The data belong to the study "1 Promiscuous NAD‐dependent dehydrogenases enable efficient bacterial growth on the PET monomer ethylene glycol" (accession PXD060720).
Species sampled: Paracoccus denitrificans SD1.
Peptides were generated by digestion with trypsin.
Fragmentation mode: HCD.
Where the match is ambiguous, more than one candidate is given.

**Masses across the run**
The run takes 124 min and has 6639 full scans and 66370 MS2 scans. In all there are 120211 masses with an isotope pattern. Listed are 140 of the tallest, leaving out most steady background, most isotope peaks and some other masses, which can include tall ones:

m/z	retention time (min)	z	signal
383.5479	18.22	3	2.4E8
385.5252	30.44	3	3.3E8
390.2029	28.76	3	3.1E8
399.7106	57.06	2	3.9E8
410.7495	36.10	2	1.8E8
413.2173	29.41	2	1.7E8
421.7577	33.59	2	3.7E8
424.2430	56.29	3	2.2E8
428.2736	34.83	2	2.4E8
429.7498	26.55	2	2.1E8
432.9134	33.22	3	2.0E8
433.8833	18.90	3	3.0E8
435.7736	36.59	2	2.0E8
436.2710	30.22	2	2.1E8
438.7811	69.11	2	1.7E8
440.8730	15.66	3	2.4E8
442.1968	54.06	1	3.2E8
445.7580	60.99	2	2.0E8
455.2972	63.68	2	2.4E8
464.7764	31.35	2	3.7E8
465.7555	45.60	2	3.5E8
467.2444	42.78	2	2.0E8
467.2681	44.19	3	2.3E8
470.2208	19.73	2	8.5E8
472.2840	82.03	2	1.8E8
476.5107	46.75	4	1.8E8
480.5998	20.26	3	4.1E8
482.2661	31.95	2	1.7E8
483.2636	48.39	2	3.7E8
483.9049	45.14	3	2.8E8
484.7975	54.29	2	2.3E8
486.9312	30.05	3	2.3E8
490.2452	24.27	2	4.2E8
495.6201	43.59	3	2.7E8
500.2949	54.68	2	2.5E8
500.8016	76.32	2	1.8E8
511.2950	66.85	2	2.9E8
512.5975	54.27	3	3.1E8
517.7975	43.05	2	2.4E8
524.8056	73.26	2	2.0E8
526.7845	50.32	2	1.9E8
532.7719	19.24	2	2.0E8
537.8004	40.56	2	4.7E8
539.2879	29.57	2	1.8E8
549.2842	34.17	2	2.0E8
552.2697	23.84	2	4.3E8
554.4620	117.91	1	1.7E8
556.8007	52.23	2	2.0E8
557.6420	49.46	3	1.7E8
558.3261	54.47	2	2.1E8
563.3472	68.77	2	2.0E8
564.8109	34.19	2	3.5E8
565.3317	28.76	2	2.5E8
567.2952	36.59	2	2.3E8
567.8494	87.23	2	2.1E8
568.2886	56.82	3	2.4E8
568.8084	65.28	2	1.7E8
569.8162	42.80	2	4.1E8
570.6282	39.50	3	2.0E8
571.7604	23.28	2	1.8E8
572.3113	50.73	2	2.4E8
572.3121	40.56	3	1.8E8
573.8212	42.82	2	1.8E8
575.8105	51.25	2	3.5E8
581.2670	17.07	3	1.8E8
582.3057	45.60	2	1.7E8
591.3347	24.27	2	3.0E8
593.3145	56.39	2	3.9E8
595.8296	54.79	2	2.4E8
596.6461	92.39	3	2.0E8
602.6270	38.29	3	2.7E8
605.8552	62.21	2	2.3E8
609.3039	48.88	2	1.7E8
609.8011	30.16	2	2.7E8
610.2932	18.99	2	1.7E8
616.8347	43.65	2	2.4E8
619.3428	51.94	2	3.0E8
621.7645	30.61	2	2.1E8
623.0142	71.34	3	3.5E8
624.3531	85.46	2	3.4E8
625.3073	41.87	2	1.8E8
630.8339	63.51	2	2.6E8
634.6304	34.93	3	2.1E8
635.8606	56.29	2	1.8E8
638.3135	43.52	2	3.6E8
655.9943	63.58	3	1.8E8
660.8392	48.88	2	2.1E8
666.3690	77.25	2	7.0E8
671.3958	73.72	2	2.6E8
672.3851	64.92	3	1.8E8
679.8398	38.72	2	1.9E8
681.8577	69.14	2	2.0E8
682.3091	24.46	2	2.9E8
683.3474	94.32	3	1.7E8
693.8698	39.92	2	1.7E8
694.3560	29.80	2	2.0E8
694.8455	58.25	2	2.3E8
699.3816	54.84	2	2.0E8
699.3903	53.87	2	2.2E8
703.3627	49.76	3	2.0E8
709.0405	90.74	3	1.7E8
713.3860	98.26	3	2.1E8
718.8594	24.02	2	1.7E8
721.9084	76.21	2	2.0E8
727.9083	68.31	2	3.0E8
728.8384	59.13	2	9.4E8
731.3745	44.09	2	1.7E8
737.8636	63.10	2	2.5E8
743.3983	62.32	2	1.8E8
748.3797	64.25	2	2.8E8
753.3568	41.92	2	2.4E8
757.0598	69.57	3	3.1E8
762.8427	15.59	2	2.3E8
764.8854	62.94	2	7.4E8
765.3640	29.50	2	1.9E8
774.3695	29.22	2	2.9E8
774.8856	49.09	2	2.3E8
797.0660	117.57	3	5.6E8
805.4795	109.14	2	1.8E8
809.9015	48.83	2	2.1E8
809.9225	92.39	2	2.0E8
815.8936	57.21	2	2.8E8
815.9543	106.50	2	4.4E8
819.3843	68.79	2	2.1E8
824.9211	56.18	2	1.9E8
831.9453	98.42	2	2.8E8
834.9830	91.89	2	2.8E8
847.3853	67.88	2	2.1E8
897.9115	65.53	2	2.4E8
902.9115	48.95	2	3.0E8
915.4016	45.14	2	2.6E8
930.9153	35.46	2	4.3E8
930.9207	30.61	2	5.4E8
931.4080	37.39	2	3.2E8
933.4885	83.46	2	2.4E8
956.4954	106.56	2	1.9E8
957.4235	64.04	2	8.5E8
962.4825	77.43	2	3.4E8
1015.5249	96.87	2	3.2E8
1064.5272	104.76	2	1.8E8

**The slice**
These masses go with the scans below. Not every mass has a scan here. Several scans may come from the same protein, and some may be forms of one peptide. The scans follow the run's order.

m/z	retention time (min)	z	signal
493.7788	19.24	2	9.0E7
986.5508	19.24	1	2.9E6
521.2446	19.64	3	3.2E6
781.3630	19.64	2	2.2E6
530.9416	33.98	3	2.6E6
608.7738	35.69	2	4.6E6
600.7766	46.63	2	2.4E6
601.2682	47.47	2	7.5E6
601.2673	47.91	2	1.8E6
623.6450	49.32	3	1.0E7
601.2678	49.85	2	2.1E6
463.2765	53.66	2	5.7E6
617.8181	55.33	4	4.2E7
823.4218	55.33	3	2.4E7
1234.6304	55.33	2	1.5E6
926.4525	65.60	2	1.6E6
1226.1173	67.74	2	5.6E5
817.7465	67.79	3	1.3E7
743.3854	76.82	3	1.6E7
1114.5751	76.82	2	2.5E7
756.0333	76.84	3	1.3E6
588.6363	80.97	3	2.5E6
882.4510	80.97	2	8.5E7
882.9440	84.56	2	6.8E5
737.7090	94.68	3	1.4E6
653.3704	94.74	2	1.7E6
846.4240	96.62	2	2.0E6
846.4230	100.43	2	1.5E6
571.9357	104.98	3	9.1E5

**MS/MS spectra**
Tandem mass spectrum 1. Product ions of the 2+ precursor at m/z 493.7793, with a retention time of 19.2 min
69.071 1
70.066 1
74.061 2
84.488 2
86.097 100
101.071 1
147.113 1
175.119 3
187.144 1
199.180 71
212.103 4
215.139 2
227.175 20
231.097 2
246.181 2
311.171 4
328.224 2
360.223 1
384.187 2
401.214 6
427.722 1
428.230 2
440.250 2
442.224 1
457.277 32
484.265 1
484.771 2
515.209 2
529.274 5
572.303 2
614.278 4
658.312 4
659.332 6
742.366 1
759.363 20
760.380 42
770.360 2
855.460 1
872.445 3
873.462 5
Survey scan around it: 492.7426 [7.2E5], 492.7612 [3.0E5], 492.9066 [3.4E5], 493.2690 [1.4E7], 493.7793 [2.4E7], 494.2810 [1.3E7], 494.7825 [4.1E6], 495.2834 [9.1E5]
Peak assignments: y1 +K 147.113 | y2 +V 246.181 | y3 +N 360.223 | y4 +P 457.277 | y5 +D 572.303 | y6 +S 659.332 | y7 +T 760.380 | y8 +I 873.462 | b2 +II 227.175 | b3 +T 328.224 | y4-NH3 440.250 | y7-H2O 742.366 | y8-H2O 855.460 | y8-H2O²⁺ 428.230 | a2 199.180 | prec-H2O²⁺ 484.771 | internal IT-CO 187.144 | internal PN 212.103 | internal IT 215.139 | internal PNV 311.171 | immonium P 70.066 | immonium T 74.061 | immonium L/I 86.097
Likeliest peptide: IITSDPNVK
Chance of being right: 0.99
Source protein: Succinate--CoA ligase [ADP-forming] subunit beta (sucC, A1AZH7)
Probably co-isolated: LLTEQPER, charge 2, m/z 493.27; its peaks: y1 175.119 | y3 401.214 | y4 529.274 | y5 658.312 | y6 759.363 | y7 872.445

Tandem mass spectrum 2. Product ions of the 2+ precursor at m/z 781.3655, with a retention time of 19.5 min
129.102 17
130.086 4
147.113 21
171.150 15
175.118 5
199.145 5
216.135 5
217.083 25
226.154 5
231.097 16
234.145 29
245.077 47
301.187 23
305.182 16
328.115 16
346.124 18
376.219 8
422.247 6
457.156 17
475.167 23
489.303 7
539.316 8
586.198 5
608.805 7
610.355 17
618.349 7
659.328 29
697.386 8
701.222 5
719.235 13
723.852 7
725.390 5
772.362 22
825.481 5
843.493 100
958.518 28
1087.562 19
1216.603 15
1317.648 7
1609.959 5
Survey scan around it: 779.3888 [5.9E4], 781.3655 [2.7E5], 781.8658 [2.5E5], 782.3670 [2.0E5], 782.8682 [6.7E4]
Peak assignments: y1 +K 147.113 | y2 +S 234.145 | y3 +A 305.182 | y4 +A 376.219 | y5 +L 489.303 | y6 +E 618.349 | y8 +PK 843.493 | y8²⁺ 422.247 | y9 +D 958.518 | y10 +E 1087.562 | y11 +E 1216.603 | y11²⁺ 608.805 | y12 +T 1317.648 | y12²⁺ 659.328 | y13²⁺ +E 723.852 | b2 +DE 245.077 | b3 +T 346.124 | b4 +E 475.167 | b6 +ED 719.235 | y1-H2O 129.102 | y1-NH3 130.086 | y2-H2O 216.135 | y8-H2O 825.481 | b3-H2O 328.115 | b4-H2O 457.156 | b5-H2O 586.198 | b6-H2O 701.222 | a2 217.083 | prec-H2O²⁺ 772.362 | internal PK 226.154 | internal ET 231.097 | internal PKELA 539.316 | internal PKELAA 610.355
Likeliest peptide: DETEEDPKELAASK
Chance of being right: 0.99
Source protein: Succinate--CoA ligase [ADP-forming] subunit beta (sucC, A1AZH7)

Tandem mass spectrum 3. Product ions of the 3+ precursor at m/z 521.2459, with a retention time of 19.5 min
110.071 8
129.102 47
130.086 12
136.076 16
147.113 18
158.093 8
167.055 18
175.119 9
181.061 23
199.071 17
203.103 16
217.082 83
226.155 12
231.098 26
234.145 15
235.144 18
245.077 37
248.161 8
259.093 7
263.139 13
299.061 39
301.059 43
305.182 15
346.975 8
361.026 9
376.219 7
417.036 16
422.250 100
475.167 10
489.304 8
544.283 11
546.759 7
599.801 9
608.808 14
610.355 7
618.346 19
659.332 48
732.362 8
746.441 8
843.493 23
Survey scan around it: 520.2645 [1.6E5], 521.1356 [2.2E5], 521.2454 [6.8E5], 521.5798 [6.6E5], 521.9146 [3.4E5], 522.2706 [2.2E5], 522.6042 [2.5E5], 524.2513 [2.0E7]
The same neutral mass as scan 2, in a different charge state and at about the same time. Recurring here: scan 2's y3, y4, y5, y6, y8, y8²⁺, y11²⁺ and y12²⁺.
Peak assignments: y1 +K 147.113 | y2 +S 234.145 | y3 +A 305.182 | y4 +A 376.219 | y5 +L 489.304 | y6 +E 618.346 | y7 +K 746.441 | y8 +P 843.493 | y8²⁺ 422.250 | y10²⁺ +ED 544.283 | y11²⁺ +E 608.808 | y12²⁺ +T 659.332 | b2 +DE 245.077 | b4 +TE 475.167 | y1-H2O 129.102 | y1-NH3 130.086 | y11-H2O²⁺ 599.801 | a2 217.082 | internal ET-CO 203.103 | internal PK 226.155 | internal ET 231.098 | internal EE 259.093 | internal PKELAA 610.355
Likeliest peptide: DETEEDPKELAASK
Chance of being right: 0.99
Source protein: Succinate--CoA ligase [ADP-forming] subunit beta (sucC, A1AZH7)

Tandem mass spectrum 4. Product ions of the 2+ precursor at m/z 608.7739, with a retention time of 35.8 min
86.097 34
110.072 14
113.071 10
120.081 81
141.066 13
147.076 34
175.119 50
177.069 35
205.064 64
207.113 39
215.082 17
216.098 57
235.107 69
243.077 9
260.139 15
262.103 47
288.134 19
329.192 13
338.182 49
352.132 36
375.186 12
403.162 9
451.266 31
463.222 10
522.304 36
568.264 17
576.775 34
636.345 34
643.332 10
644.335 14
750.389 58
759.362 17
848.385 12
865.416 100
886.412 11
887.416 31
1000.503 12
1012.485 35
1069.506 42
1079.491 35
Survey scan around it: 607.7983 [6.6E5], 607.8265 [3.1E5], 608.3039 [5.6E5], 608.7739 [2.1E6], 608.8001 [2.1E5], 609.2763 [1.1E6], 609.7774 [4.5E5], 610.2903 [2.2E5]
Peak assignments: y1 +R 175.119 | y2 +Y 338.182 | y3 +L 451.266 | y4 +A 522.304 | y5 +N 636.345 | y6 +N 750.389 | y7 +D 865.416 | y8 +F 1012.485 | y9 +G 1069.506 | b2 +M(ox)G 205.064 | b3 +F 352.132 | y7-NH3 848.385 | b2-CH4SO 141.066 | b3-CH4SO 288.134 | b4-CH4SO 403.162 | a2 177.069 | prec-CH4SO²⁺ 576.775 | immonium L/I 86.097 | immonium F 120.081
Likeliest peptide: M(ox)GFDNNALYR
Chance of being right: 0.99
Source protein: Succinate--CoA ligase [ADP-forming] subunit beta (sucC, A1AZH7)

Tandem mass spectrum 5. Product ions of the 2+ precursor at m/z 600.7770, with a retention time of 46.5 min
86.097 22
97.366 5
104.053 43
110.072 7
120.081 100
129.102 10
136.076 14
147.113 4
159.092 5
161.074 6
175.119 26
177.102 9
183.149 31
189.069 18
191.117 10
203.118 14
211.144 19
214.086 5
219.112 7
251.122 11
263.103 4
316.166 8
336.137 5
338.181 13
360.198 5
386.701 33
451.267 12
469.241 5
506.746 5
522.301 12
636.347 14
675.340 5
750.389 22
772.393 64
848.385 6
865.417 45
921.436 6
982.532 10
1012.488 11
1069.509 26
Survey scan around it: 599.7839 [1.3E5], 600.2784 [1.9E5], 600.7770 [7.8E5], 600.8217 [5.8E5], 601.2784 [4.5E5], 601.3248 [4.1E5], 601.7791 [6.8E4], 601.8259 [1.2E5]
Against scan 4, this peptide measures about 15.99 Da lighter. Shared peaks include that scan's y2, y3, y4, y5, y6, y7, y8 and y9. Shifted by that mass: scan 4's b2 to 189.069, b3 to 336.137.
Peak assignments: y1 +R 175.119 | y2 +Y 338.181 | y3 +L 451.267 | y4 +A 522.301 | y5 +N 636.347 | y6 +N 750.389 | y7 +D 865.417 | y8 +F 1012.488 | y8²⁺ 506.746 | y9 +G 1069.509 | b2 +MG 189.069 | b3 +F 336.137 | y7-NH3 848.385 | a2 161.074 | internal FD 263.103 | immonium L/I 86.097 | immonium M 104.053 | immonium F 120.081 | immonium Y 136.076
Likeliest peptide: MGFDNNALYR
Chance of being right: 0.99
Source protein: Succinate--CoA ligase [ADP-forming] subunit beta (sucC, A1AZH7)
Probably co-isolated: FAPLPSVEGQR, charge 2, m/z 600.82; its peaks: b2 219.112 | b3 316.166 | y3 360.198 | y6 675.340 | y7 772.393 | y9 982.532

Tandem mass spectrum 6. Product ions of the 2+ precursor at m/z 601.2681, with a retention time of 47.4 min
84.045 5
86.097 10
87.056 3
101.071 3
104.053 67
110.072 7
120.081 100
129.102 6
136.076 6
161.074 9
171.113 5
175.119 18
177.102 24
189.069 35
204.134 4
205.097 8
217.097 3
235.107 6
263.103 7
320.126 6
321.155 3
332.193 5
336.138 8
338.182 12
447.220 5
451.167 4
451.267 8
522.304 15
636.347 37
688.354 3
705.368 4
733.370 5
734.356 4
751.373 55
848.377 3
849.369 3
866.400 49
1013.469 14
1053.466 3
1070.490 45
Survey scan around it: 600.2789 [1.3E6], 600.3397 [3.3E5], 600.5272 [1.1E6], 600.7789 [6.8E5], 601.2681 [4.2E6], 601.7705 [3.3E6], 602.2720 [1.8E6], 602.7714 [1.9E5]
Relative to scan 5, this peptide measures about 0.98 Da heavier. The peaks in common include that scan's b2, b3, y1, y2, y3, y4 and y5. Shifted by that mass: scan 5's y6 to 751.373, y7 to 866.400, y8 to 1013.469, y9 to 1070.490.
Peak assignments: y1 +R 175.119 | y2 +Y 338.182 | y3 +L 451.267 | y4 +A 522.304 | y5 +N 636.347 | y6 +N(deam) 751.373 | y7 +D 866.400 | y8 +F 1013.469 | y9 +G 1070.490 | b2 +MG 189.069 | b3 +F 336.138 | b4 +D 451.167 | y2-NH3 321.155 | y7-NH3 849.369 | y9-NH3 1053.466 | a2 161.074 | internal GF-CO 177.102 | internal GF 205.097 | internal FD-CO 235.107 | internal FD 263.103 | internal GFD 320.126 | immonium L/I 86.097 | immonium N 87.056 | immonium M 104.053 | immonium F 120.081 | immonium Y 136.076
Likeliest peptide: MGFDN(deam)NALYR
Chance of being right: 0.98
Source protein: Succinate--CoA ligase [ADP-forming] subunit beta (sucC, A1AZH7)

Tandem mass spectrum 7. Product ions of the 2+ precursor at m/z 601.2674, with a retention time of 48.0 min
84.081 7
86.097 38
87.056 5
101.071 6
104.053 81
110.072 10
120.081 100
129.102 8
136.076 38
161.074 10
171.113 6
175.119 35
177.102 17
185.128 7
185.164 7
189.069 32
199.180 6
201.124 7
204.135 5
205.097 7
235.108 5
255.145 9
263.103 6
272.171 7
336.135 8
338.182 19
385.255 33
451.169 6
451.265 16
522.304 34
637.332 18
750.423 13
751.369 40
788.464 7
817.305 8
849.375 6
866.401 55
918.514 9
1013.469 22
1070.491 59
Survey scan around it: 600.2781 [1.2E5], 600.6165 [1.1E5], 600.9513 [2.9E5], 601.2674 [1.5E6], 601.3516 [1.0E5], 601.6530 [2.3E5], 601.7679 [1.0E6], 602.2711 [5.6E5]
Same precursor as scan 6. A modification may sit on another residue here, which would move the fragments between the two sites. Recurring here: scan 6's y1, y2, y3, y4, y6, y7, y8 and y9.
Peak assignments: y1 +R 175.119 | y2 +Y 338.182 | y3 +L 451.265 | y4 +A 522.304 | y5 +N(deam) 637.332 | y6 +N 751.369 | y7 +D 866.401 | y8 +F 1013.469 | y9 +G 1070.491 | b2 +MG 189.069 | b3 +F 336.135 | b4 +D 451.169 | y7-NH3 849.375 | a2 161.074 | internal GF-CO 177.102 | internal AL 185.128 | internal GF 205.097 | internal FD-CO 235.108 | internal FD 263.103 | immonium L/I 86.097 | immonium N 87.056 | immonium M 104.053 | immonium F 120.081 | immonium Y 136.076
Likeliest peptide: MGFDNN(deam)ALYR
Chance of being right: 0.99
Source protein: Succinate--CoA ligase [ADP-forming] subunit beta (sucC, A1AZH7)

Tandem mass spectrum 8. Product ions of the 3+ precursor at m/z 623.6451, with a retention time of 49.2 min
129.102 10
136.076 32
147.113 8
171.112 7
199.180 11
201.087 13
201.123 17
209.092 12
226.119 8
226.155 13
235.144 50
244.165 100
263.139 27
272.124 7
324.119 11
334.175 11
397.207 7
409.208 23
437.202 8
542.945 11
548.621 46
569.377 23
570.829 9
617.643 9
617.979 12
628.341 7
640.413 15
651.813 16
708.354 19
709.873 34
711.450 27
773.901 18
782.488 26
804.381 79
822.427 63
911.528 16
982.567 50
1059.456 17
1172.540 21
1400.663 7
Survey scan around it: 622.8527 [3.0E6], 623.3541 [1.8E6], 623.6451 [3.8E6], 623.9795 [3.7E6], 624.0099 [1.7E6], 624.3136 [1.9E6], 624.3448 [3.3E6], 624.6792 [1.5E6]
Peak assignments: y1 +K 147.113 | y2 +P 244.165 | y11²⁺ 651.813 | y12²⁺ +L 708.354 | b2 +QP 226.119 | y1-H2O 129.102 | y2-H2O 226.155 | b2-NH3 209.092 | b3-NH3 324.119 | b4-NH3 437.202 | b14-H2O²⁺ 804.381 | prec-H2O³⁺ 617.643 | prec-H2O³⁺ M+1 617.979
Likeliest peptide: QPDILALRDETEEDPK
Chance of being right: 0.90
Source protein: Succinate--CoA ligase [ADP-forming] subunit beta (sucC, A1AZH7)

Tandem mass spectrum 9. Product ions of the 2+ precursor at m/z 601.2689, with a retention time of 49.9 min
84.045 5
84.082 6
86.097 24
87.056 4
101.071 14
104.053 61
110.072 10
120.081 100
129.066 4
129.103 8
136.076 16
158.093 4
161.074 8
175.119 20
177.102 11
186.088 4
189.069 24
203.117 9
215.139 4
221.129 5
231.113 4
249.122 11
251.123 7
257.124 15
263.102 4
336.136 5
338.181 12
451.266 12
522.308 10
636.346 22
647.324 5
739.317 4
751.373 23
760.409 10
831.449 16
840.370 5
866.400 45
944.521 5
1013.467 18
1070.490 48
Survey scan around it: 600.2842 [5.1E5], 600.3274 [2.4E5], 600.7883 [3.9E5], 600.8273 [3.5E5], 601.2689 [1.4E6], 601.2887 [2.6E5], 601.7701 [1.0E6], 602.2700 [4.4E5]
Same precursor as scan 6, but 3 min later. The peaks in common include scan 6's y2, y3, y4, y5, y6, y7, y8 and y9.
Peak assignments: y1 +R 175.119 | y2 +Y 338.181 | y3 +L 451.266 | y4 +A 522.308 | y5 +N 636.346 | y6 +N(deam) 751.373 | y7 +D 866.400 | y8 +F 1013.467 | y9 +G 1070.490 | b2 +MG 189.069 | b3 +F 336.136 | y1-NH3 158.093 | a2 161.074 | internal NA 186.088 | internal FD 263.102 | immonium L/I 86.097 | immonium N 87.056 | immonium M 104.053 | immonium F 120.081 | immonium Y 136.076
Likeliest peptide: MGFDN(deam)NALYR
Chance of being right: 0.98
Source protein: Succinate--CoA ligase [ADP-forming] subunit beta (sucC, A1AZH7)

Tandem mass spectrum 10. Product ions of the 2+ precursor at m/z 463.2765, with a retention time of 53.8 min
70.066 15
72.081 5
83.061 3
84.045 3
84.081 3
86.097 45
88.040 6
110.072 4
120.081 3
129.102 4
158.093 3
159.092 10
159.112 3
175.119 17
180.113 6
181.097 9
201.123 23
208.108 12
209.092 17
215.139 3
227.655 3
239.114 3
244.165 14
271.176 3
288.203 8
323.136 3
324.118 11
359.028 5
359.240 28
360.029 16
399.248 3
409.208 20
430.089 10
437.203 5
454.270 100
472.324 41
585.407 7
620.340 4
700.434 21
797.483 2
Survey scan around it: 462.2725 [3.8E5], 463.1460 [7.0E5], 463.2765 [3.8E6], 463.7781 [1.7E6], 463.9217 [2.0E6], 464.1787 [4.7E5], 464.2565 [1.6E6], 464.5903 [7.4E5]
Peak assignments: y1 +R 175.119 | y2 +L 288.203 | y3 +A 359.240 | y4 +L 472.324 | y5 +I 585.407 | y6 +D 700.434 | y7 +P 797.483 | y7²⁺ 399.248 | y1-NH3 158.093 | y2-NH3 271.176 | b2-H2O 208.108 | b2-NH3 209.092 | b3-H2O 323.136 | b3-NH3 324.118 | b4-NH3 437.203 | b6-H2O 620.340 | prec-H2O²⁺ 454.270 | immonium P 70.066 | immonium Q-NH3 84.045 | immonium L/I 86.097 | immonium D 88.040
Likeliest peptide: QPDILALR
Chance of being right: 0.99
Source protein: Succinate--CoA ligase [ADP-forming] subunit beta (sucC, A1AZH7)

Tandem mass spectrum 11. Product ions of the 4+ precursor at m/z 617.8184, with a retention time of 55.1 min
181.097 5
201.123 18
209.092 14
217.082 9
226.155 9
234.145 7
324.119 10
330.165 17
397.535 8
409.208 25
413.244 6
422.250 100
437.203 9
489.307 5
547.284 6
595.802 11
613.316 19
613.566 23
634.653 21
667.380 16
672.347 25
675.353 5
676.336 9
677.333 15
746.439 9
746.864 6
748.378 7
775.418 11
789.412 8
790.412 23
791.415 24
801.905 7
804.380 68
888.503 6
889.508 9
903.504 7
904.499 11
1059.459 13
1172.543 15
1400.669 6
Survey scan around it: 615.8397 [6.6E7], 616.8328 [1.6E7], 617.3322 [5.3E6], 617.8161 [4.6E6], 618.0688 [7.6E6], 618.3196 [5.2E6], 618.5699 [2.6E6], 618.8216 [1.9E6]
Compared with scan 2, the neutral mass is about 906.53 Da heavier. The peaks in common include that scan's y2, y5 and y8²⁺.
Peak assignments: y2 +SK 234.145 | y5 +LAA 489.307 | y7 +KE 746.439 | y8²⁺ +P 422.250 | y17³⁺ 634.653 | y18³⁺ +L 672.347 | y20³⁺ +DI 748.378 | y8-H2O²⁺ 413.244 | b2-NH3 209.092 | b3-NH3 324.119 | b4-NH3 437.203 | b13-H2O²⁺ 746.864 | b14-H2O²⁺ 804.380 | prec-H2O⁴⁺ 613.316 | prec-NH3⁴⁺ 613.566 | internal PK 226.155
Likeliest peptide: QPDILALRDETEEDPKELAASK
Chance of being right: 0.90
Source protein: Succinate--CoA ligase [ADP-forming] subunit beta (sucC, A1AZH7)

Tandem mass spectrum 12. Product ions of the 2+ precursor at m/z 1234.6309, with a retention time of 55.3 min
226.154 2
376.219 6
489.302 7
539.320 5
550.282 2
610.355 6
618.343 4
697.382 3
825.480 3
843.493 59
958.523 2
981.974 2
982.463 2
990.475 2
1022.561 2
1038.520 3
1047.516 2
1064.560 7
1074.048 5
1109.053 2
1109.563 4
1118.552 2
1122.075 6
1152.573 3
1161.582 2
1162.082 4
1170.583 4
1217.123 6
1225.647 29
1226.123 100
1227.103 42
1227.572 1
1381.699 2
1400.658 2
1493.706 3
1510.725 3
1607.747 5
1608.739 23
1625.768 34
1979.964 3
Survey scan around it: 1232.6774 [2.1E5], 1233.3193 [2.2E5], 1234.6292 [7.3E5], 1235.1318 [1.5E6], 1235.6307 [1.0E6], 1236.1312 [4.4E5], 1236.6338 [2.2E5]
Relative to scan 2, this peptide measures about 906.53 Da heavier. Shared peaks include that scan's y4, y5, y6, y8 and y9. Shifted by that mass: that scan's b4 to 1381.699 (b12 here), b6 to 1625.768 (b14 here).
Peak assignments: y4 376.219 | y5 +L 489.302 | y6 +E 618.343 | y8 +PK 843.493 | y9 +D 958.523 | y19²⁺ 1064.560 | y20²⁺ +D 1122.075 | y21²⁺ +P 1170.583 | b9 1022.561 | b12 +ETE 1381.699 | b13 +E 1510.725 | b14 +D 1625.768 | b17 +PKE 1979.964 | b17²⁺ 990.475 | b21²⁺ 1161.582 | y8-H2O 825.480 | y21-NH3²⁺ 1162.082 | b5-NH3 550.282 | b13-NH3 1493.706 | b14-H2O 1607.747 | b14-NH3 1608.739 | b17-NH3²⁺ 981.974 | b18-NH3²⁺ 1038.520 | b19-NH3²⁺ 1074.048 | b20-H2O²⁺ 1109.053 | b20-NH3²⁺ 1109.563 | b21-H2O²⁺ 1152.573 | prec-H2O²⁺ 1225.647 | prec-NH3²⁺ 1226.123 | internal PK 226.154 | internal PKELA 539.320 | internal PKELAA 610.355
Likeliest peptide: QPDILALRDETEEDPKELAASK
Chance of being right: 0.99
Source protein: Succinate--CoA ligase [ADP-forming] subunit beta (sucC, A1AZH7)

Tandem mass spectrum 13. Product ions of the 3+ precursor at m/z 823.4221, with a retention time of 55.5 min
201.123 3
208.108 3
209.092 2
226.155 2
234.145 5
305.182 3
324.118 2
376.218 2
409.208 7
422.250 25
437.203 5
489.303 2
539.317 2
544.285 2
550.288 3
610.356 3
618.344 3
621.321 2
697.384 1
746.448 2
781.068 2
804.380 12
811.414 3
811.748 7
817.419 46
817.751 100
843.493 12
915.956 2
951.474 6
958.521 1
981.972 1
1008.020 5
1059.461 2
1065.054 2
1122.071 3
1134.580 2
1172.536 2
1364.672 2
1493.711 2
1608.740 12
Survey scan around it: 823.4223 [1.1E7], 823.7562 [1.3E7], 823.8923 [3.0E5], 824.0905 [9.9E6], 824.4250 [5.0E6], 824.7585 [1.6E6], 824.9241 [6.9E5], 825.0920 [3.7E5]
Same neutral mass as scan 11, at another charge and at about the same time. Recurring here: that scan's y2, y5 and y8²⁺.
Peak assignments: y2 +SK 234.145 | y3 +A 305.182 | y4 +A 376.218 | y5 +L 489.303 | y6 +E 618.344 | y8 +PK 843.493 | y8²⁺ 422.250 | y9 +D 958.521 | y10²⁺ +E 544.285 | y16²⁺ 915.956 | y17²⁺ +A 951.474 | y18²⁺ +L 1008.020 | y20²⁺ +DI 1122.071 | b2-H2O 208.108 | b2-NH3 209.092 | b3-NH3 324.118 | b4-NH3 437.203 | b5-NH3 550.288 | b6-NH3 621.321 | b10-NH3 1134.580 | b12-NH3 1364.672 | b13-NH3 1493.711 | b14-NH3 1608.740 | b14-H2O²⁺ 804.380 | b17-NH3²⁺ 981.972 | prec-H2O³⁺ 817.419 | prec-NH3³⁺ 817.751 | internal PK 226.155 | internal PKELA 539.317 | internal PKELAA 610.356
Likeliest peptide: QPDILALRDETEEDPKELAASK
Chance of being right: 0.99
Source protein: Succinate--CoA ligase [ADP-forming] subunit beta (sucC, A1AZH7)

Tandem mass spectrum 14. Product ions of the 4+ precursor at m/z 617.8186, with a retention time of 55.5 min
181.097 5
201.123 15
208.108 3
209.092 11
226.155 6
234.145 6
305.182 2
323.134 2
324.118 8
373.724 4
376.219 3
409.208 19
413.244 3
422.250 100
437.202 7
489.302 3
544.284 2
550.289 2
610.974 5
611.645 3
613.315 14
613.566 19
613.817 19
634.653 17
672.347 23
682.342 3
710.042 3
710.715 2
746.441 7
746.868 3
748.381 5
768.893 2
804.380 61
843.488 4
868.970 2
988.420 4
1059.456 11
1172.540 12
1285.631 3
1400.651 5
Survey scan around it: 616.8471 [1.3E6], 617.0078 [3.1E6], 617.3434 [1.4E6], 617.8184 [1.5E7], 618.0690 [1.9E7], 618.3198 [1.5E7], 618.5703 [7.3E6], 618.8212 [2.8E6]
Same precursor as scan 11 and at about the same time. The peaks in common include that scan's y2, y5, y7, y8²⁺, y17³⁺, y18³⁺ and y20³⁺.
Peak assignments: y2 +SK 234.145 | y3 +A 305.182 | y4 +A 376.219 | y5 +L 489.302 | y7 +KE 746.441 | y7²⁺ 373.724 | y8 +P 843.488 | y8²⁺ 422.250 | y10²⁺ +ED 544.284 | y16³⁺ 610.974 | y17³⁺ +A 634.653 | y18³⁺ +L 672.347 | y19³⁺ +I 710.042 | y20³⁺ +D 748.381 | y8-H2O²⁺ 413.244 | b2-H2O 208.108 | b2-NH3 209.092 | b3-H2O 323.134 | b3-NH3 324.118 | b4-NH3 437.202 | b5-NH3 550.289 | b12-H2O²⁺ 682.342 | b13-H2O²⁺ 746.868 | b14-H2O²⁺ 804.380 | prec-H2O⁴⁺ 613.315 | prec-NH3⁴⁺ 613.566 | internal PK 226.155 | prec-NH3⁴⁺ M+1 613.817
Likeliest peptide: QPDILALRDETEEDPKELAASK
Chance of being right: 0.99
Source protein: Succinate--CoA ligase [ADP-forming] subunit beta (sucC, A1AZH7)

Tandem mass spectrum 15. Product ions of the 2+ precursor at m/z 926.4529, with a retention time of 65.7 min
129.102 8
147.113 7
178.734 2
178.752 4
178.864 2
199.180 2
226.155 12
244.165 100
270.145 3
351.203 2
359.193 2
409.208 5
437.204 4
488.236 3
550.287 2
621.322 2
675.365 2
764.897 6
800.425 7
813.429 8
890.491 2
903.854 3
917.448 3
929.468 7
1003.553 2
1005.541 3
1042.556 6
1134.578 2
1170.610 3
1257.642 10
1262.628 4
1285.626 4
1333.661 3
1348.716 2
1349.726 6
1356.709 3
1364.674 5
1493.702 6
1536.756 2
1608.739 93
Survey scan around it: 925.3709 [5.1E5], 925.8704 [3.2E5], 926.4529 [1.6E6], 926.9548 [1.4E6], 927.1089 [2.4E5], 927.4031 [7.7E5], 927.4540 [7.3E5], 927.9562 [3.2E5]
Peak assignments: y1 +K 147.113 | y2 +P 244.165 | y3 +D 359.193 | y4 +E 488.236 | y13²⁺ 764.897 | b4 437.204 | b5 +L 550.287 | b6 +A 621.322 | b9 +LRD 1005.541 | b10 +E 1134.578 | b12 +TE 1364.674 | b13 +E 1493.702 | b14 +D 1608.739 | y1-H2O 129.102 | y2-H2O 226.155 | a4 409.208 | prec-H2O²⁺ 917.448
Likeliest peptide: (pyro)-QPDILALRDETEEDPK
Chance of being right: 0.99
Source protein: Succinate--CoA ligase [ADP-forming] subunit beta (sucC, A1AZH7)
Probably co-isolated: ILPATVSQIEPVADAATR, charge 2, m/z 926.51; its peaks: y8 800.425 | y9 929.468 | y10 1042.556 | y11 1170.610 | y12 1257.642 | y13 1356.709

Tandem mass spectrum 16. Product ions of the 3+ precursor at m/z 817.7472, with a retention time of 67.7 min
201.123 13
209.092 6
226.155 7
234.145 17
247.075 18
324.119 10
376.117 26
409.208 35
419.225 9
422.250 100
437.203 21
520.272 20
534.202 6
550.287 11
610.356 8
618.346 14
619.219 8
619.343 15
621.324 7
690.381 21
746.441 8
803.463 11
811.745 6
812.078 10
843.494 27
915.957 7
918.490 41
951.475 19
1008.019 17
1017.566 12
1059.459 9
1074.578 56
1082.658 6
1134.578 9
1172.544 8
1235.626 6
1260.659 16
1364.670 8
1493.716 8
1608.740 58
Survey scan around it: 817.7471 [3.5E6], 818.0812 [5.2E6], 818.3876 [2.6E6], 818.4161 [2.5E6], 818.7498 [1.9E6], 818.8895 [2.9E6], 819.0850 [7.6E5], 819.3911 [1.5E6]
Against scan 13, this peptide measures about 17.02 Da lighter. The peaks in common include that scan's y2, y6, y8, y8²⁺, y16²⁺, y17²⁺ and y18²⁺.
Peak assignments: y2 +SK 234.145 | y6 618.346 | y7 +K 746.441 | y8 +P 843.494 | y8²⁺ 422.250 | y16²⁺ 915.957 | y17²⁺ +A 951.475 | y18²⁺ +L 1008.019 | b2 +(pyro)-QP 209.092 | b3 +D 324.119 | b4 +I 437.203 | b5 +L 550.287 | b6 +A 621.324 | b10 1134.578 | b11 +T 1235.626 | b12 +E 1364.670 | b13 +E 1493.716 | b14 +D 1608.740 | a4 409.208 | prec-H2O³⁺ 811.745 | prec-NH3³⁺ 812.078 | internal PK 226.155 | internal PKELAA 610.356
Likeliest peptide: (pyro)-QPDILALRDETEEDPKELAASK
Chance of being right: 0.99
Source protein: Succinate--CoA ligase [ADP-forming] subunit beta (sucC, A1AZH7)
Probably co-isolated: MDEWGVDIAVTGSQK, charge 2, m/z 818.38; its peaks: b2 247.075 | b3 376.117 | y4 419.225 | y5 520.272 | b5 619.219 | y6 619.343 | y7 690.381 | y8 803.463 | y9 918.490 | y11 1074.578 | y12 1260.659

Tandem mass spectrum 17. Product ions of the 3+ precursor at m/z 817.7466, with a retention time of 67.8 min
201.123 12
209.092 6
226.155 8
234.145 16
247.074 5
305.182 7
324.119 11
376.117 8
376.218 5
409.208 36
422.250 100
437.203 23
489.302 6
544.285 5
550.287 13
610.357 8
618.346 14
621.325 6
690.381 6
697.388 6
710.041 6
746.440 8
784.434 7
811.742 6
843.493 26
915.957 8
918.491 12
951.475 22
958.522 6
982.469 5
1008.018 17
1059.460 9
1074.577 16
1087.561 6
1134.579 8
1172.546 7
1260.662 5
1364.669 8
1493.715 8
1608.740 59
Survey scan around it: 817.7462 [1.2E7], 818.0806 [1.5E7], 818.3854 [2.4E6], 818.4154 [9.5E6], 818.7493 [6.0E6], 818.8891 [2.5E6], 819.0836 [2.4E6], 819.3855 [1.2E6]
Same precursor as scan 16 and at about the same time. Recurring here: scan 16's y2, y6, y7, y8, y8²⁺, y16²⁺, y17²⁺ and y18²⁺.
Peak assignments: y2 +SK 234.145 | y3 +A 305.182 | y4 +A 376.218 | y5 +L 489.302 | y6 +E 618.346 | y7 +K 746.440 | y8 +P 843.493 | y8²⁺ 422.250 | y9 +D 958.522 | y10 +E 1087.561 | y10²⁺ 544.285 | y16²⁺ 915.957 | y17²⁺ +A 951.475 | y18²⁺ +L 1008.018 | y19³⁺ +I 710.041 | b2 +(pyro)-QP 209.092 | b3 +D 324.119 | b4 +I 437.203 | b5 +L 550.287 | b6 +A 621.325 | b10 1134.579 | b12 +TE 1364.669 | b13 +E 1493.715 | b14 +D 1608.740 | a4 409.208 | prec-H2O³⁺ 811.742 | internal PK 226.155 | internal PKELAA 610.357
Likeliest peptide: (pyro)-QPDILALRDETEEDPKELAASK
Chance of being right: 0.99
Source protein: Succinate--CoA ligase [ADP-forming] subunit beta (sucC, A1AZH7)
Probably co-isolated: MDEWGVDIAVTGSQK, charge 2, m/z 818.38; its peaks: b2 247.074 | b3 376.117 | y7 690.381 | y9 918.491 | y11 1074.577 | y12 1260.662

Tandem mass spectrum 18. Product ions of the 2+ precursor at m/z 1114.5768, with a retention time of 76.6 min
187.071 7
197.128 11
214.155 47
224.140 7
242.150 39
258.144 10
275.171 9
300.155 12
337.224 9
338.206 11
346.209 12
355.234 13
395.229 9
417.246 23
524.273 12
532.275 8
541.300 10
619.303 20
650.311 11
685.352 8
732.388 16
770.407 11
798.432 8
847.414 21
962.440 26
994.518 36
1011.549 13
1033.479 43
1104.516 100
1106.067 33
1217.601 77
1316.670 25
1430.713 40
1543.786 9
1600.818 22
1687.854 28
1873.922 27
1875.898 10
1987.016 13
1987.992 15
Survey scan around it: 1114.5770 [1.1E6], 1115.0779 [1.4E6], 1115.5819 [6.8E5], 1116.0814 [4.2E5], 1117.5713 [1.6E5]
Peak assignments: y2 +QK 275.171 | y3 +A 346.209 | y4 +A 417.246 | y5 +D 532.275 | y6 +S 619.303 | y7 +L 732.388 | y8 +D 847.414 | y9 +D 962.440 | y10 +A 1033.479 | y11 +A 1104.516 | y12 +I 1217.601 | y13 +V 1316.670 | y14 +N 1430.713 | y15 +L 1543.786 | y16 +G 1600.818 | y17 +S 1687.854 | y19 +GE 1873.922 | b2 +QI 242.150 | b3 +I 355.234 | b5 +GE 541.300 | b7 +SG 685.352 | b8 +L 798.432 | b10 +NV 1011.549 | y2-NH3 258.144 | b2-H2O 224.140 | b3-H2O 337.224 | b3-NH3 338.206 | b4-NH3 395.229 | b5-NH3 524.273 | b10-NH3 994.518 | a2 214.155 | prec-NH3²⁺ 1106.067 | internal GE 187.071 | internal IGE 300.155
Likeliest peptide: QIIGESGLNVIAADDLSDAAQK
Chance of being right: 0.99
Source protein: Succinate--CoA ligase [ADP-forming] subunit beta (sucC, A1AZH7)

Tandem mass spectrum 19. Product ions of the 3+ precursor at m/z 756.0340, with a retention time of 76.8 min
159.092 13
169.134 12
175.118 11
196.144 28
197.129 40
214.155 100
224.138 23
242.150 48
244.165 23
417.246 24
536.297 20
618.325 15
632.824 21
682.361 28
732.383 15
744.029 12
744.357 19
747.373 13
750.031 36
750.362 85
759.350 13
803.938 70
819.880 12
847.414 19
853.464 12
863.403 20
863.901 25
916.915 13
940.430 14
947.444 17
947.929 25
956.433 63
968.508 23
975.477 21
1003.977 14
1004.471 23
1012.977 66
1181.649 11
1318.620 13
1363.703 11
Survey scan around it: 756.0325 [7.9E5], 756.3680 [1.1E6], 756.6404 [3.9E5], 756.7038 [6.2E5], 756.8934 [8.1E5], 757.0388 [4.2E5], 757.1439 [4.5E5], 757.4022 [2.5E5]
Peak assignments: y4 417.246 | y7 +LSD 732.383 | y8 +D 847.414 | y16²⁺ 819.880 | y17²⁺ +S 863.403 | y19²⁺ +GE 956.433 | y20²⁺ +I 1012.977 | b2 +QI 242.150 | y19-NH3²⁺ 947.929 | y20-H2O²⁺ 1003.977 | y20-NH3²⁺ 1004.471 | b2-H2O 224.138 | a2 214.155 | prec-H2O³⁺ 750.031 | prec-NH3³⁺ 750.362 | y17²⁺ M+1 863.901
Likeliest peptide: QIIGESGLNVIAADDLSDAAQK with a calcium ion in place of two protons (+37.947 Da) (unlocalised)
Chance of being right: 0.40
Source protein: Succinate--CoA ligase [ADP-forming] subunit beta (sucC, A1AZH7), if the peptide is right

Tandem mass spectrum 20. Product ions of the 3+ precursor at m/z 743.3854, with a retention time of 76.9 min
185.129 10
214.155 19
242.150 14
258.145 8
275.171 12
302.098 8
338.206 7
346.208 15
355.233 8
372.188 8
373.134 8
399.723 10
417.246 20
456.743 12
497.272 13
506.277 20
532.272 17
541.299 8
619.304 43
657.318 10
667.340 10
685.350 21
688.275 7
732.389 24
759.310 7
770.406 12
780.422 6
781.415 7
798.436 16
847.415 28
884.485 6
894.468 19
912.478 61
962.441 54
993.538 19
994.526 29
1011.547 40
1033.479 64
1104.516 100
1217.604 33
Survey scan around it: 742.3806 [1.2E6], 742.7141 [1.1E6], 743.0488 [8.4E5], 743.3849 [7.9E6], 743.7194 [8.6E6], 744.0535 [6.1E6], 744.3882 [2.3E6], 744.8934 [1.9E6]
Same neutral mass as scan 18, in a different charge state and at about the same time. Recurring here: scan 18's y5, y6, y7, y8, y9, y10, y11 and y12.
Peak assignments: y2 +QK 275.171 | y3 +A 346.208 | y4 +A 417.246 | y5 +D 532.272 | y6 +S 619.304 | y7 +L 732.389 | y8 +D 847.415 | y9 +D 962.441 | y10 +A 1033.479 | y11 +A 1104.516 | y12 +I 1217.604 | b2 +QI 242.150 | b3 +I 355.233 | b5 +GE 541.299 | b7 +SG 685.350 | b8 +L 798.436 | b9 +N 912.478 | b10 +V 1011.547 | y2-NH3 258.145 | b3-NH3 338.206 | b7-H2O 667.340 | b8-H2O 780.422 | b8-NH3 781.415 | b9-H2O 894.468 | b10-H2O 993.538 | b10-NH3 994.526 | a2 214.155 | a9 884.485 | internal IA 185.129 | internal ADD 302.098 | internal SGLN 372.188 | internal AADD 373.134
Likeliest peptide: QIIGESGLNVIAADDLSDAAQK
Chance of being right: 0.99
Source protein: Succinate--CoA ligase [ADP-forming] subunit beta (sucC, A1AZH7)

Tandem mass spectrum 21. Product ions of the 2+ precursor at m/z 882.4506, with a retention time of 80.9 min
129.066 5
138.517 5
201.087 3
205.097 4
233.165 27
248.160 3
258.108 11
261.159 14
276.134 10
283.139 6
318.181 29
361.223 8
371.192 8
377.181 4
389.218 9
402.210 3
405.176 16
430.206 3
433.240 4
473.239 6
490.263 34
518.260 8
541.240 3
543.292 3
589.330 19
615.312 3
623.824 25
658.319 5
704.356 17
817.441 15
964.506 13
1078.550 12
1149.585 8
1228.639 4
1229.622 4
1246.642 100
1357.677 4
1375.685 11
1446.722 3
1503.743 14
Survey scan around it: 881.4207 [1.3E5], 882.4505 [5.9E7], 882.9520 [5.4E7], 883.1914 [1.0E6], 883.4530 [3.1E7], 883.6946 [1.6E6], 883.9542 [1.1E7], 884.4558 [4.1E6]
Peak assignments: y2 +TK 248.160 | y5 +GGA 433.240 | y6 +G 490.263 | y7 +V 589.330 | y8 +D 704.356 | y9 +L 817.441 | y10 +F 964.506 | y11 +N 1078.550 | y12 +A 1149.585 | y13 +P 1246.642 | y13²⁺ 623.824 | y14 +E 1375.685 | y15 +A 1446.722 | y16 +G 1503.743 | b2 +LF 261.159 | b3 +G 318.181 | b4 +A 389.218 | b5 +E 518.260 | b6 +P 615.312 | y6-NH3 473.239 | y13-H2O 1228.639 | y13-NH3 1229.622 | y14-H2O 1357.677 | a2 233.165 | a4 361.223 | internal GA 129.066 | internal AE 201.087 | internal FG 205.097 | internal GAE 258.108 | internal FGA 276.134 | internal PAN 283.139 | internal FGAE 405.176 | internal PANF 430.206 | internal PANFL 543.292 | internal PANFLD 658.319
Likeliest peptide: LFGAEPANFLDVGGGATK
Chance of being right: 0.99
Source protein: Succinate--CoA ligase [ADP-forming] subunit beta (sucC, A1AZH7)

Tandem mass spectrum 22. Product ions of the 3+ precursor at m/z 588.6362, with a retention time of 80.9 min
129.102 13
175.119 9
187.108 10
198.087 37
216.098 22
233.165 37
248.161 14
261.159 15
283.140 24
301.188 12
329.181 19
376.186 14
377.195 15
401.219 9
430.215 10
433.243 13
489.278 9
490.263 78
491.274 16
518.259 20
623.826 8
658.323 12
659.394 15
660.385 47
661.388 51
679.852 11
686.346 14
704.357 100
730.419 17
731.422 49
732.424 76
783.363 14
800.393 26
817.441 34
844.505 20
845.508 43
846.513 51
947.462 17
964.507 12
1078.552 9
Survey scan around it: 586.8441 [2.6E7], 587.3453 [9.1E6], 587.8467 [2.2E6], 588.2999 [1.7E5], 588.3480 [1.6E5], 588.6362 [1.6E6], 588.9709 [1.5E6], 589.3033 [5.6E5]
The same neutral mass as scan 21, in a different charge state and at about the same time. Shared peaks include that scan's y2, y5, y6, y8, y9, y10, y11 and y13²⁺.
Peak assignments: y2 +TK 248.161 | y5 +GGA 433.243 | y6 +G 490.263 | y8 +DV 704.357 | y9 +L 817.441 | y10 +F 964.507 | y11 +N 1078.552 | y13²⁺ +PA 623.826 | b2 +LF 261.159 | b5 +GAE 518.259 | b7 +PA 686.346 | b8 +N 800.393 | b9 +F 947.462 | y1-H2O 129.102 | y3-H2O 301.188 | b8-NH3 783.363 | a2 233.165 | internal PAN 283.140 | internal FLD 376.186 | internal PANFLD 658.323
Likeliest peptide: LFGAEPANFLDVGGGATK
Chance of being right: 0.99
Source protein: Succinate--CoA ligase [ADP-forming] subunit beta (sucC, A1AZH7)

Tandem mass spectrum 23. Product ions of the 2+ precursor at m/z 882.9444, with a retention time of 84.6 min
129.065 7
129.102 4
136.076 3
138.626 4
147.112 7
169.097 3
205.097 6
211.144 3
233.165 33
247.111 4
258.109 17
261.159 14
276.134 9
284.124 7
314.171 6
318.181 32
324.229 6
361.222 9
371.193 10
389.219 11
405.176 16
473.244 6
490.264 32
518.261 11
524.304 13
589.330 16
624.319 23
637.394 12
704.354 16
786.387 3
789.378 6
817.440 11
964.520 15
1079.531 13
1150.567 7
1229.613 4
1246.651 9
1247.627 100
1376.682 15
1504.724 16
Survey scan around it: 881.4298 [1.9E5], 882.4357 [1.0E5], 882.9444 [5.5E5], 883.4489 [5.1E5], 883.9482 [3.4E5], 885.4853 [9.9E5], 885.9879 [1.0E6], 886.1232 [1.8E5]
Against scan 22, this peptide measures about 0.99 Da heavier. The peaks in common include scan 22's b2, b5, y6, y8, y9 and y10. Shifted by that mass, divided by the ion's charge: that scan's y11 to 1079.531, y13²⁺ to 624.319.
Peak assignments: y1 +K 147.112 | y6 490.264 | y7 +V 589.330 | y8 +D 704.354 | y9 +L 817.440 | y10 +F 964.520 | y11 +N(deam) 1079.531 | y12 +A 1150.567 | y13 +P 1247.627 | y13²⁺ 624.319 | y14 +E 1376.682 | y16 +GA 1504.724 | b2 +LF 261.159 | b3 +G 318.181 | b4 +A 389.219 | b5 +E 518.261 | y1-H2O 129.102 | y13-H2O 1229.613 | a2 233.165 | a4 361.222 | internal GA 129.065 | internal PA 169.097 | internal FG 205.097 | internal GAE 258.109 | internal FGA 276.134 | internal PAN(deam) 284.124 | internal FGAE 405.176
Likeliest peptide: LFGAEPAN(deam)FLDVGGGATK
Chance of being right: 0.99
Source protein: Succinate--CoA ligase [ADP-forming] subunit beta (sucC, A1AZH7)

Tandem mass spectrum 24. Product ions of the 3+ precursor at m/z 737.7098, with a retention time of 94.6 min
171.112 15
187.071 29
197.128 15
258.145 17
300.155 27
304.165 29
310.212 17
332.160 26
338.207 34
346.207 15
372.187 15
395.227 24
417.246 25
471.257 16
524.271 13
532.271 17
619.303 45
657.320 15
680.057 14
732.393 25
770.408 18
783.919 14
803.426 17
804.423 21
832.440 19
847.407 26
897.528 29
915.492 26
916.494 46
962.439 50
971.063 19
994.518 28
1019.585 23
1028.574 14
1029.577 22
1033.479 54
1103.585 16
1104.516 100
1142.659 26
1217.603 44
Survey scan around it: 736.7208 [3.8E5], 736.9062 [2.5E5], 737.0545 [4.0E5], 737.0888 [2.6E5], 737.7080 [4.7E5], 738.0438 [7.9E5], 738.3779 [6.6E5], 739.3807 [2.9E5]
Compared with scan 20, the neutral mass is about 17.03 Da lighter. The peaks in common include that scan's y5, y6, y7, y8, y9, y10, y11 and y12. Moved by the same mass: that scan's b3 to 338.207, b5 to 524.271, b10 to 994.518.
Peak assignments: y3 +AQK 346.207 | y4 +A 417.246 | y5 +D 532.271 | y6 +S 619.303 | y7 +L 732.393 | y8 +D 847.407 | y9 +D 962.439 | y10 +A 1033.479 | y11 +A 1104.516 | y12 +I 1217.603 | b3 +(pyro)-QII 338.207 | b4 +G 395.227 | b5 +E 524.271 | b10 994.518 | y2-NH3 258.145 | a2 197.128 | a3 310.212 | internal IG 171.112 | internal GE 187.071 | internal IGE 300.155 | internal SGLN 372.187
Likeliest peptide: (pyro)-QIIGESGLNVIAADDLSDAAQK
Chance of being right: 0.99
Source protein: Succinate--CoA ligase [ADP-forming] subunit beta (sucC, A1AZH7)

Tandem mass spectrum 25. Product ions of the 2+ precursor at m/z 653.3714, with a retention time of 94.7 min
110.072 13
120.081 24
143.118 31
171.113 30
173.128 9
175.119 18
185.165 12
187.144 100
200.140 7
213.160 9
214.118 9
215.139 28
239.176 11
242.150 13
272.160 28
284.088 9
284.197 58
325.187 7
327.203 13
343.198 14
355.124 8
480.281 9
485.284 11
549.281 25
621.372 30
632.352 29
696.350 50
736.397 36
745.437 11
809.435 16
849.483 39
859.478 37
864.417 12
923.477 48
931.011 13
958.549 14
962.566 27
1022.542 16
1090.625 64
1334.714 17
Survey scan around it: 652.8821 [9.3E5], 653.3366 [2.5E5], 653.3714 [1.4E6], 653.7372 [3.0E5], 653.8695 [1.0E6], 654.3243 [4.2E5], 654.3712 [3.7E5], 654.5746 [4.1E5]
Peak assignments: y1 +R 175.119 | y5 549.281 | y6 +F 696.350 | y7 +I 809.435 | y8 +N 923.477 | y9 +V 1022.542 | b2 +GI 171.113 | b3 +L 284.197 | y5-CH4SO 485.284 | y6-CH4SO 632.352 | y7-CH4SO 745.437 | y8-CH4SO 859.478 | y9-CH4SO 958.549 | b5-NH3 480.281 | a2 143.118 | prec-CH4SO²⁺ 621.372 | internal LVN 327.203 | immonium F 120.081
Likeliest peptide: GILVNIFGGIM(ox)R
Chance of being right: 0.99
Source protein: Succinate--CoA ligase [ADP-forming] subunit beta (sucC, A1AZH7)

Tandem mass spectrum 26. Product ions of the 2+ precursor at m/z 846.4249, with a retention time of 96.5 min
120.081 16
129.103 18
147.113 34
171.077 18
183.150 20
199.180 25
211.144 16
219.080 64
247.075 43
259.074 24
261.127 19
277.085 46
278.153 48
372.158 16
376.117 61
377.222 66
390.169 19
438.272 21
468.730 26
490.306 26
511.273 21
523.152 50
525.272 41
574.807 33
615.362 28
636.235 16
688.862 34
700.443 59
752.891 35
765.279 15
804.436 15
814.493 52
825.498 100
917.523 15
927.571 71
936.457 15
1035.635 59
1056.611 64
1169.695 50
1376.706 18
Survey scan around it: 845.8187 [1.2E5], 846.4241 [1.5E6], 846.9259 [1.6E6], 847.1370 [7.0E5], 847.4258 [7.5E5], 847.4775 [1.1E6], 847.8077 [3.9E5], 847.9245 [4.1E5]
Peak assignments: y1 +K 147.113 | y2 +M 278.153 | y3 +V 377.222 | y4 +I 490.306 | y6 +PL 700.443 | y8 +IN 927.571 | y9 +E 1056.611 | y10 +L 1169.695 | b2 +DM 247.075 | b3 +E 376.117 | b4 +M(ox) 523.152 | b5 +L 636.235 | b6 +E 765.279 | y1-H2O 129.103 | y2-NH3 261.127 | a2 219.080 | internal PL-CO 183.150 | internal PL 211.144 | internal EM(ox)-H2O 259.074 | internal EM(ox) 277.085 | internal EM(ox)L-H2O 372.158 | internal EM(ox)L 390.169 | internal INPL 438.272
Likeliest peptide: DMEM(ox)LEINPLIVMK
Chance of being right: 0.99
Source protein: Succinate--CoA ligase [ADP-forming] subunit beta (sucC, A1AZH7)

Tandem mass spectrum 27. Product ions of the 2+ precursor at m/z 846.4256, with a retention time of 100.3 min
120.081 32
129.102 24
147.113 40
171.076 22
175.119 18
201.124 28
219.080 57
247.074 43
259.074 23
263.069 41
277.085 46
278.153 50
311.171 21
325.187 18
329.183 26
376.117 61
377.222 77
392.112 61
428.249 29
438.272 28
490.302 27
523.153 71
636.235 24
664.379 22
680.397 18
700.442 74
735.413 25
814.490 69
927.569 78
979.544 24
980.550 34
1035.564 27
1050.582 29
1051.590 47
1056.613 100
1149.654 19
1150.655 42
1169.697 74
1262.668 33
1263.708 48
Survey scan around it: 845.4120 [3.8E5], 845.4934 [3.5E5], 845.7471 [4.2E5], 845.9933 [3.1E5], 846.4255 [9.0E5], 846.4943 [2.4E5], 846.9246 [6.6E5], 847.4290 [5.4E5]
The same precursor as scan 26, but 4 min later. Shared peaks include that scan's y1, y2, y3, y4, y6, y8, y9 and y10.
Peak assignments: y1 +K 147.113 | y2 +M 278.153 | y3 +V 377.222 | y4 +I 490.302 | y6 +PL 700.442 | y7 +N 814.490 | y8 +I 927.569 | y9 +E 1056.613 | y10 +L 1169.697 | b2 +DM 247.074 | b3 +E 376.117 | b4 +M(ox) 523.153 | b5 +L 636.235 | y1-H2O 129.102 | a2 219.080 | internal EM(ox)-H2O 259.074 | internal EM(ox) 277.085 | internal INP 325.187 | internal INPL 438.272
Likeliest peptide: DMEM(ox)LEINPLIVMK
Chance of being right: 0.60
Alternatives: DM(ox)EMLEINPLIVMK (confidence 0.40)
The peaks do not settle the modification site.
Source protein: Succinate--CoA ligase [ADP-forming] subunit beta (sucC, A1AZH7)

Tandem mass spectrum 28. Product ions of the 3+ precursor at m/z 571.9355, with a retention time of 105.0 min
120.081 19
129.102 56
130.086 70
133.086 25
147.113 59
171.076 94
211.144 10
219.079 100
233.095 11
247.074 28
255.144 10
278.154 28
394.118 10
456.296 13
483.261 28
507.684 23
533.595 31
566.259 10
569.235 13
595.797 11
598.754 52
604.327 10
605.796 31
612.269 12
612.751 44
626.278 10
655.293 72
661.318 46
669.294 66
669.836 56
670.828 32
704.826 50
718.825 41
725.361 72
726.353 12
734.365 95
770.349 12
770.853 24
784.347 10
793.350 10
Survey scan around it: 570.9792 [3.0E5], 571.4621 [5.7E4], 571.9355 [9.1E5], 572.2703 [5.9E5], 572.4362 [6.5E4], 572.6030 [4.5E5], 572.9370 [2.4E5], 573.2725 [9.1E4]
Peak assignments: y1 +K 147.113 | y2 +M 278.154 | y10²⁺ 604.327 | y11²⁺ +M 669.836 | y12²⁺ +E 734.365 | y13³⁺ +M 533.595 | b2 +DM 247.074 | y1-H2O 129.102 | y1-NH3 130.086 | y12-H2O²⁺ 725.361 | a2 219.079 | prec-NH3³⁺ 566.259
Likeliest peptide: DMEMLEINPLIVMK with a calcium ion in place of two protons (+37.947 Da); the site is not settled
Chance of being right: 0.40
Source protein: Succinate--CoA ligase [ADP-forming] subunit beta (sucC, A1AZH7), if the peptide is right

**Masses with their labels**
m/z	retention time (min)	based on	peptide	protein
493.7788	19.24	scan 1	IITSDPNVK	sucC
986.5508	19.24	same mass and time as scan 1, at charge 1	IITSDPNVK	sucC
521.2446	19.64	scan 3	DETEEDPKELAASK	sucC
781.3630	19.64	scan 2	DETEEDPKELAASK	sucC
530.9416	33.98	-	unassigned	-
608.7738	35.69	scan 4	M(ox)GFDNNALYR	sucC
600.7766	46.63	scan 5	MGFDNNALYR	sucC
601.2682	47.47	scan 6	MGFDN(deam)NALYR	sucC
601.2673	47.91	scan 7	MGFDNN(deam)ALYR	sucC
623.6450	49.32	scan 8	QPDILALRDETEEDPK	sucC
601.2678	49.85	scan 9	MGFDN(deam)NALYR	sucC
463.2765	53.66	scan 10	QPDILALR	sucC
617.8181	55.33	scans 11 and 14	QPDILALRDETEEDPKELAASK	sucC
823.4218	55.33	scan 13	QPDILALRDETEEDPKELAASK	sucC
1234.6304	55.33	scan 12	QPDILALRDETEEDPKELAASK	sucC
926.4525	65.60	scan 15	(pyro)-QPDILALRDETEEDPK	sucC
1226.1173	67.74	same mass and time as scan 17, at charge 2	(pyro)-QPDILALRDETEEDPKELAASK	sucC
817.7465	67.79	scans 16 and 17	(pyro)-QPDILALRDETEEDPKELAASK	sucC
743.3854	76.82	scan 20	QIIGESGLNVIAADDLSDAAQK	sucC
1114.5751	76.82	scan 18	QIIGESGLNVIAADDLSDAAQK	sucC
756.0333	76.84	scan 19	QIIGESGLNVIAADDLSDAAQK + a calcium ion in place of two protons (+37.947 Da) (site open) (only a guess)	sucC, if the peptide is right
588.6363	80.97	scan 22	LFGAEPANFLDVGGGATK	sucC
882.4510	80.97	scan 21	LFGAEPANFLDVGGGATK	sucC
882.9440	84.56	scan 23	LFGAEPAN(deam)FLDVGGGATK	sucC
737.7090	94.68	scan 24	(pyro)-QIIGESGLNVIAADDLSDAAQK	sucC
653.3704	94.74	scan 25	GILVNIFGGIM(ox)R	sucC
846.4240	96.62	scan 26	DMEM(ox)LEINPLIVMK	sucC
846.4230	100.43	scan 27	DMEM(ox)LEINPLIVMK (site uncertain)	sucC
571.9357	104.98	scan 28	DMEMLEINPLIVMK with a calcium ion in place of two protons (+37.947 Da); the site is not settled (only a guess)	sucC, if the peptide is right

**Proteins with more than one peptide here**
- Scans 1, 2, 3, 4, 5, 6, 7, 8, 9, 10, 11, 12, 13, 14, 15, 16, 17, 18, 20, 21, 22, 23, 24, 25, 26 and 27: 10 peptides of Succinate--CoA ligase [ADP-forming] subunit beta (sucC, A1AZH7). These scans cover residues 202-215, 226-257, 288-305, 314-334 and 369-390 of its 397 residues. Scans 19 and 28 may belong here too.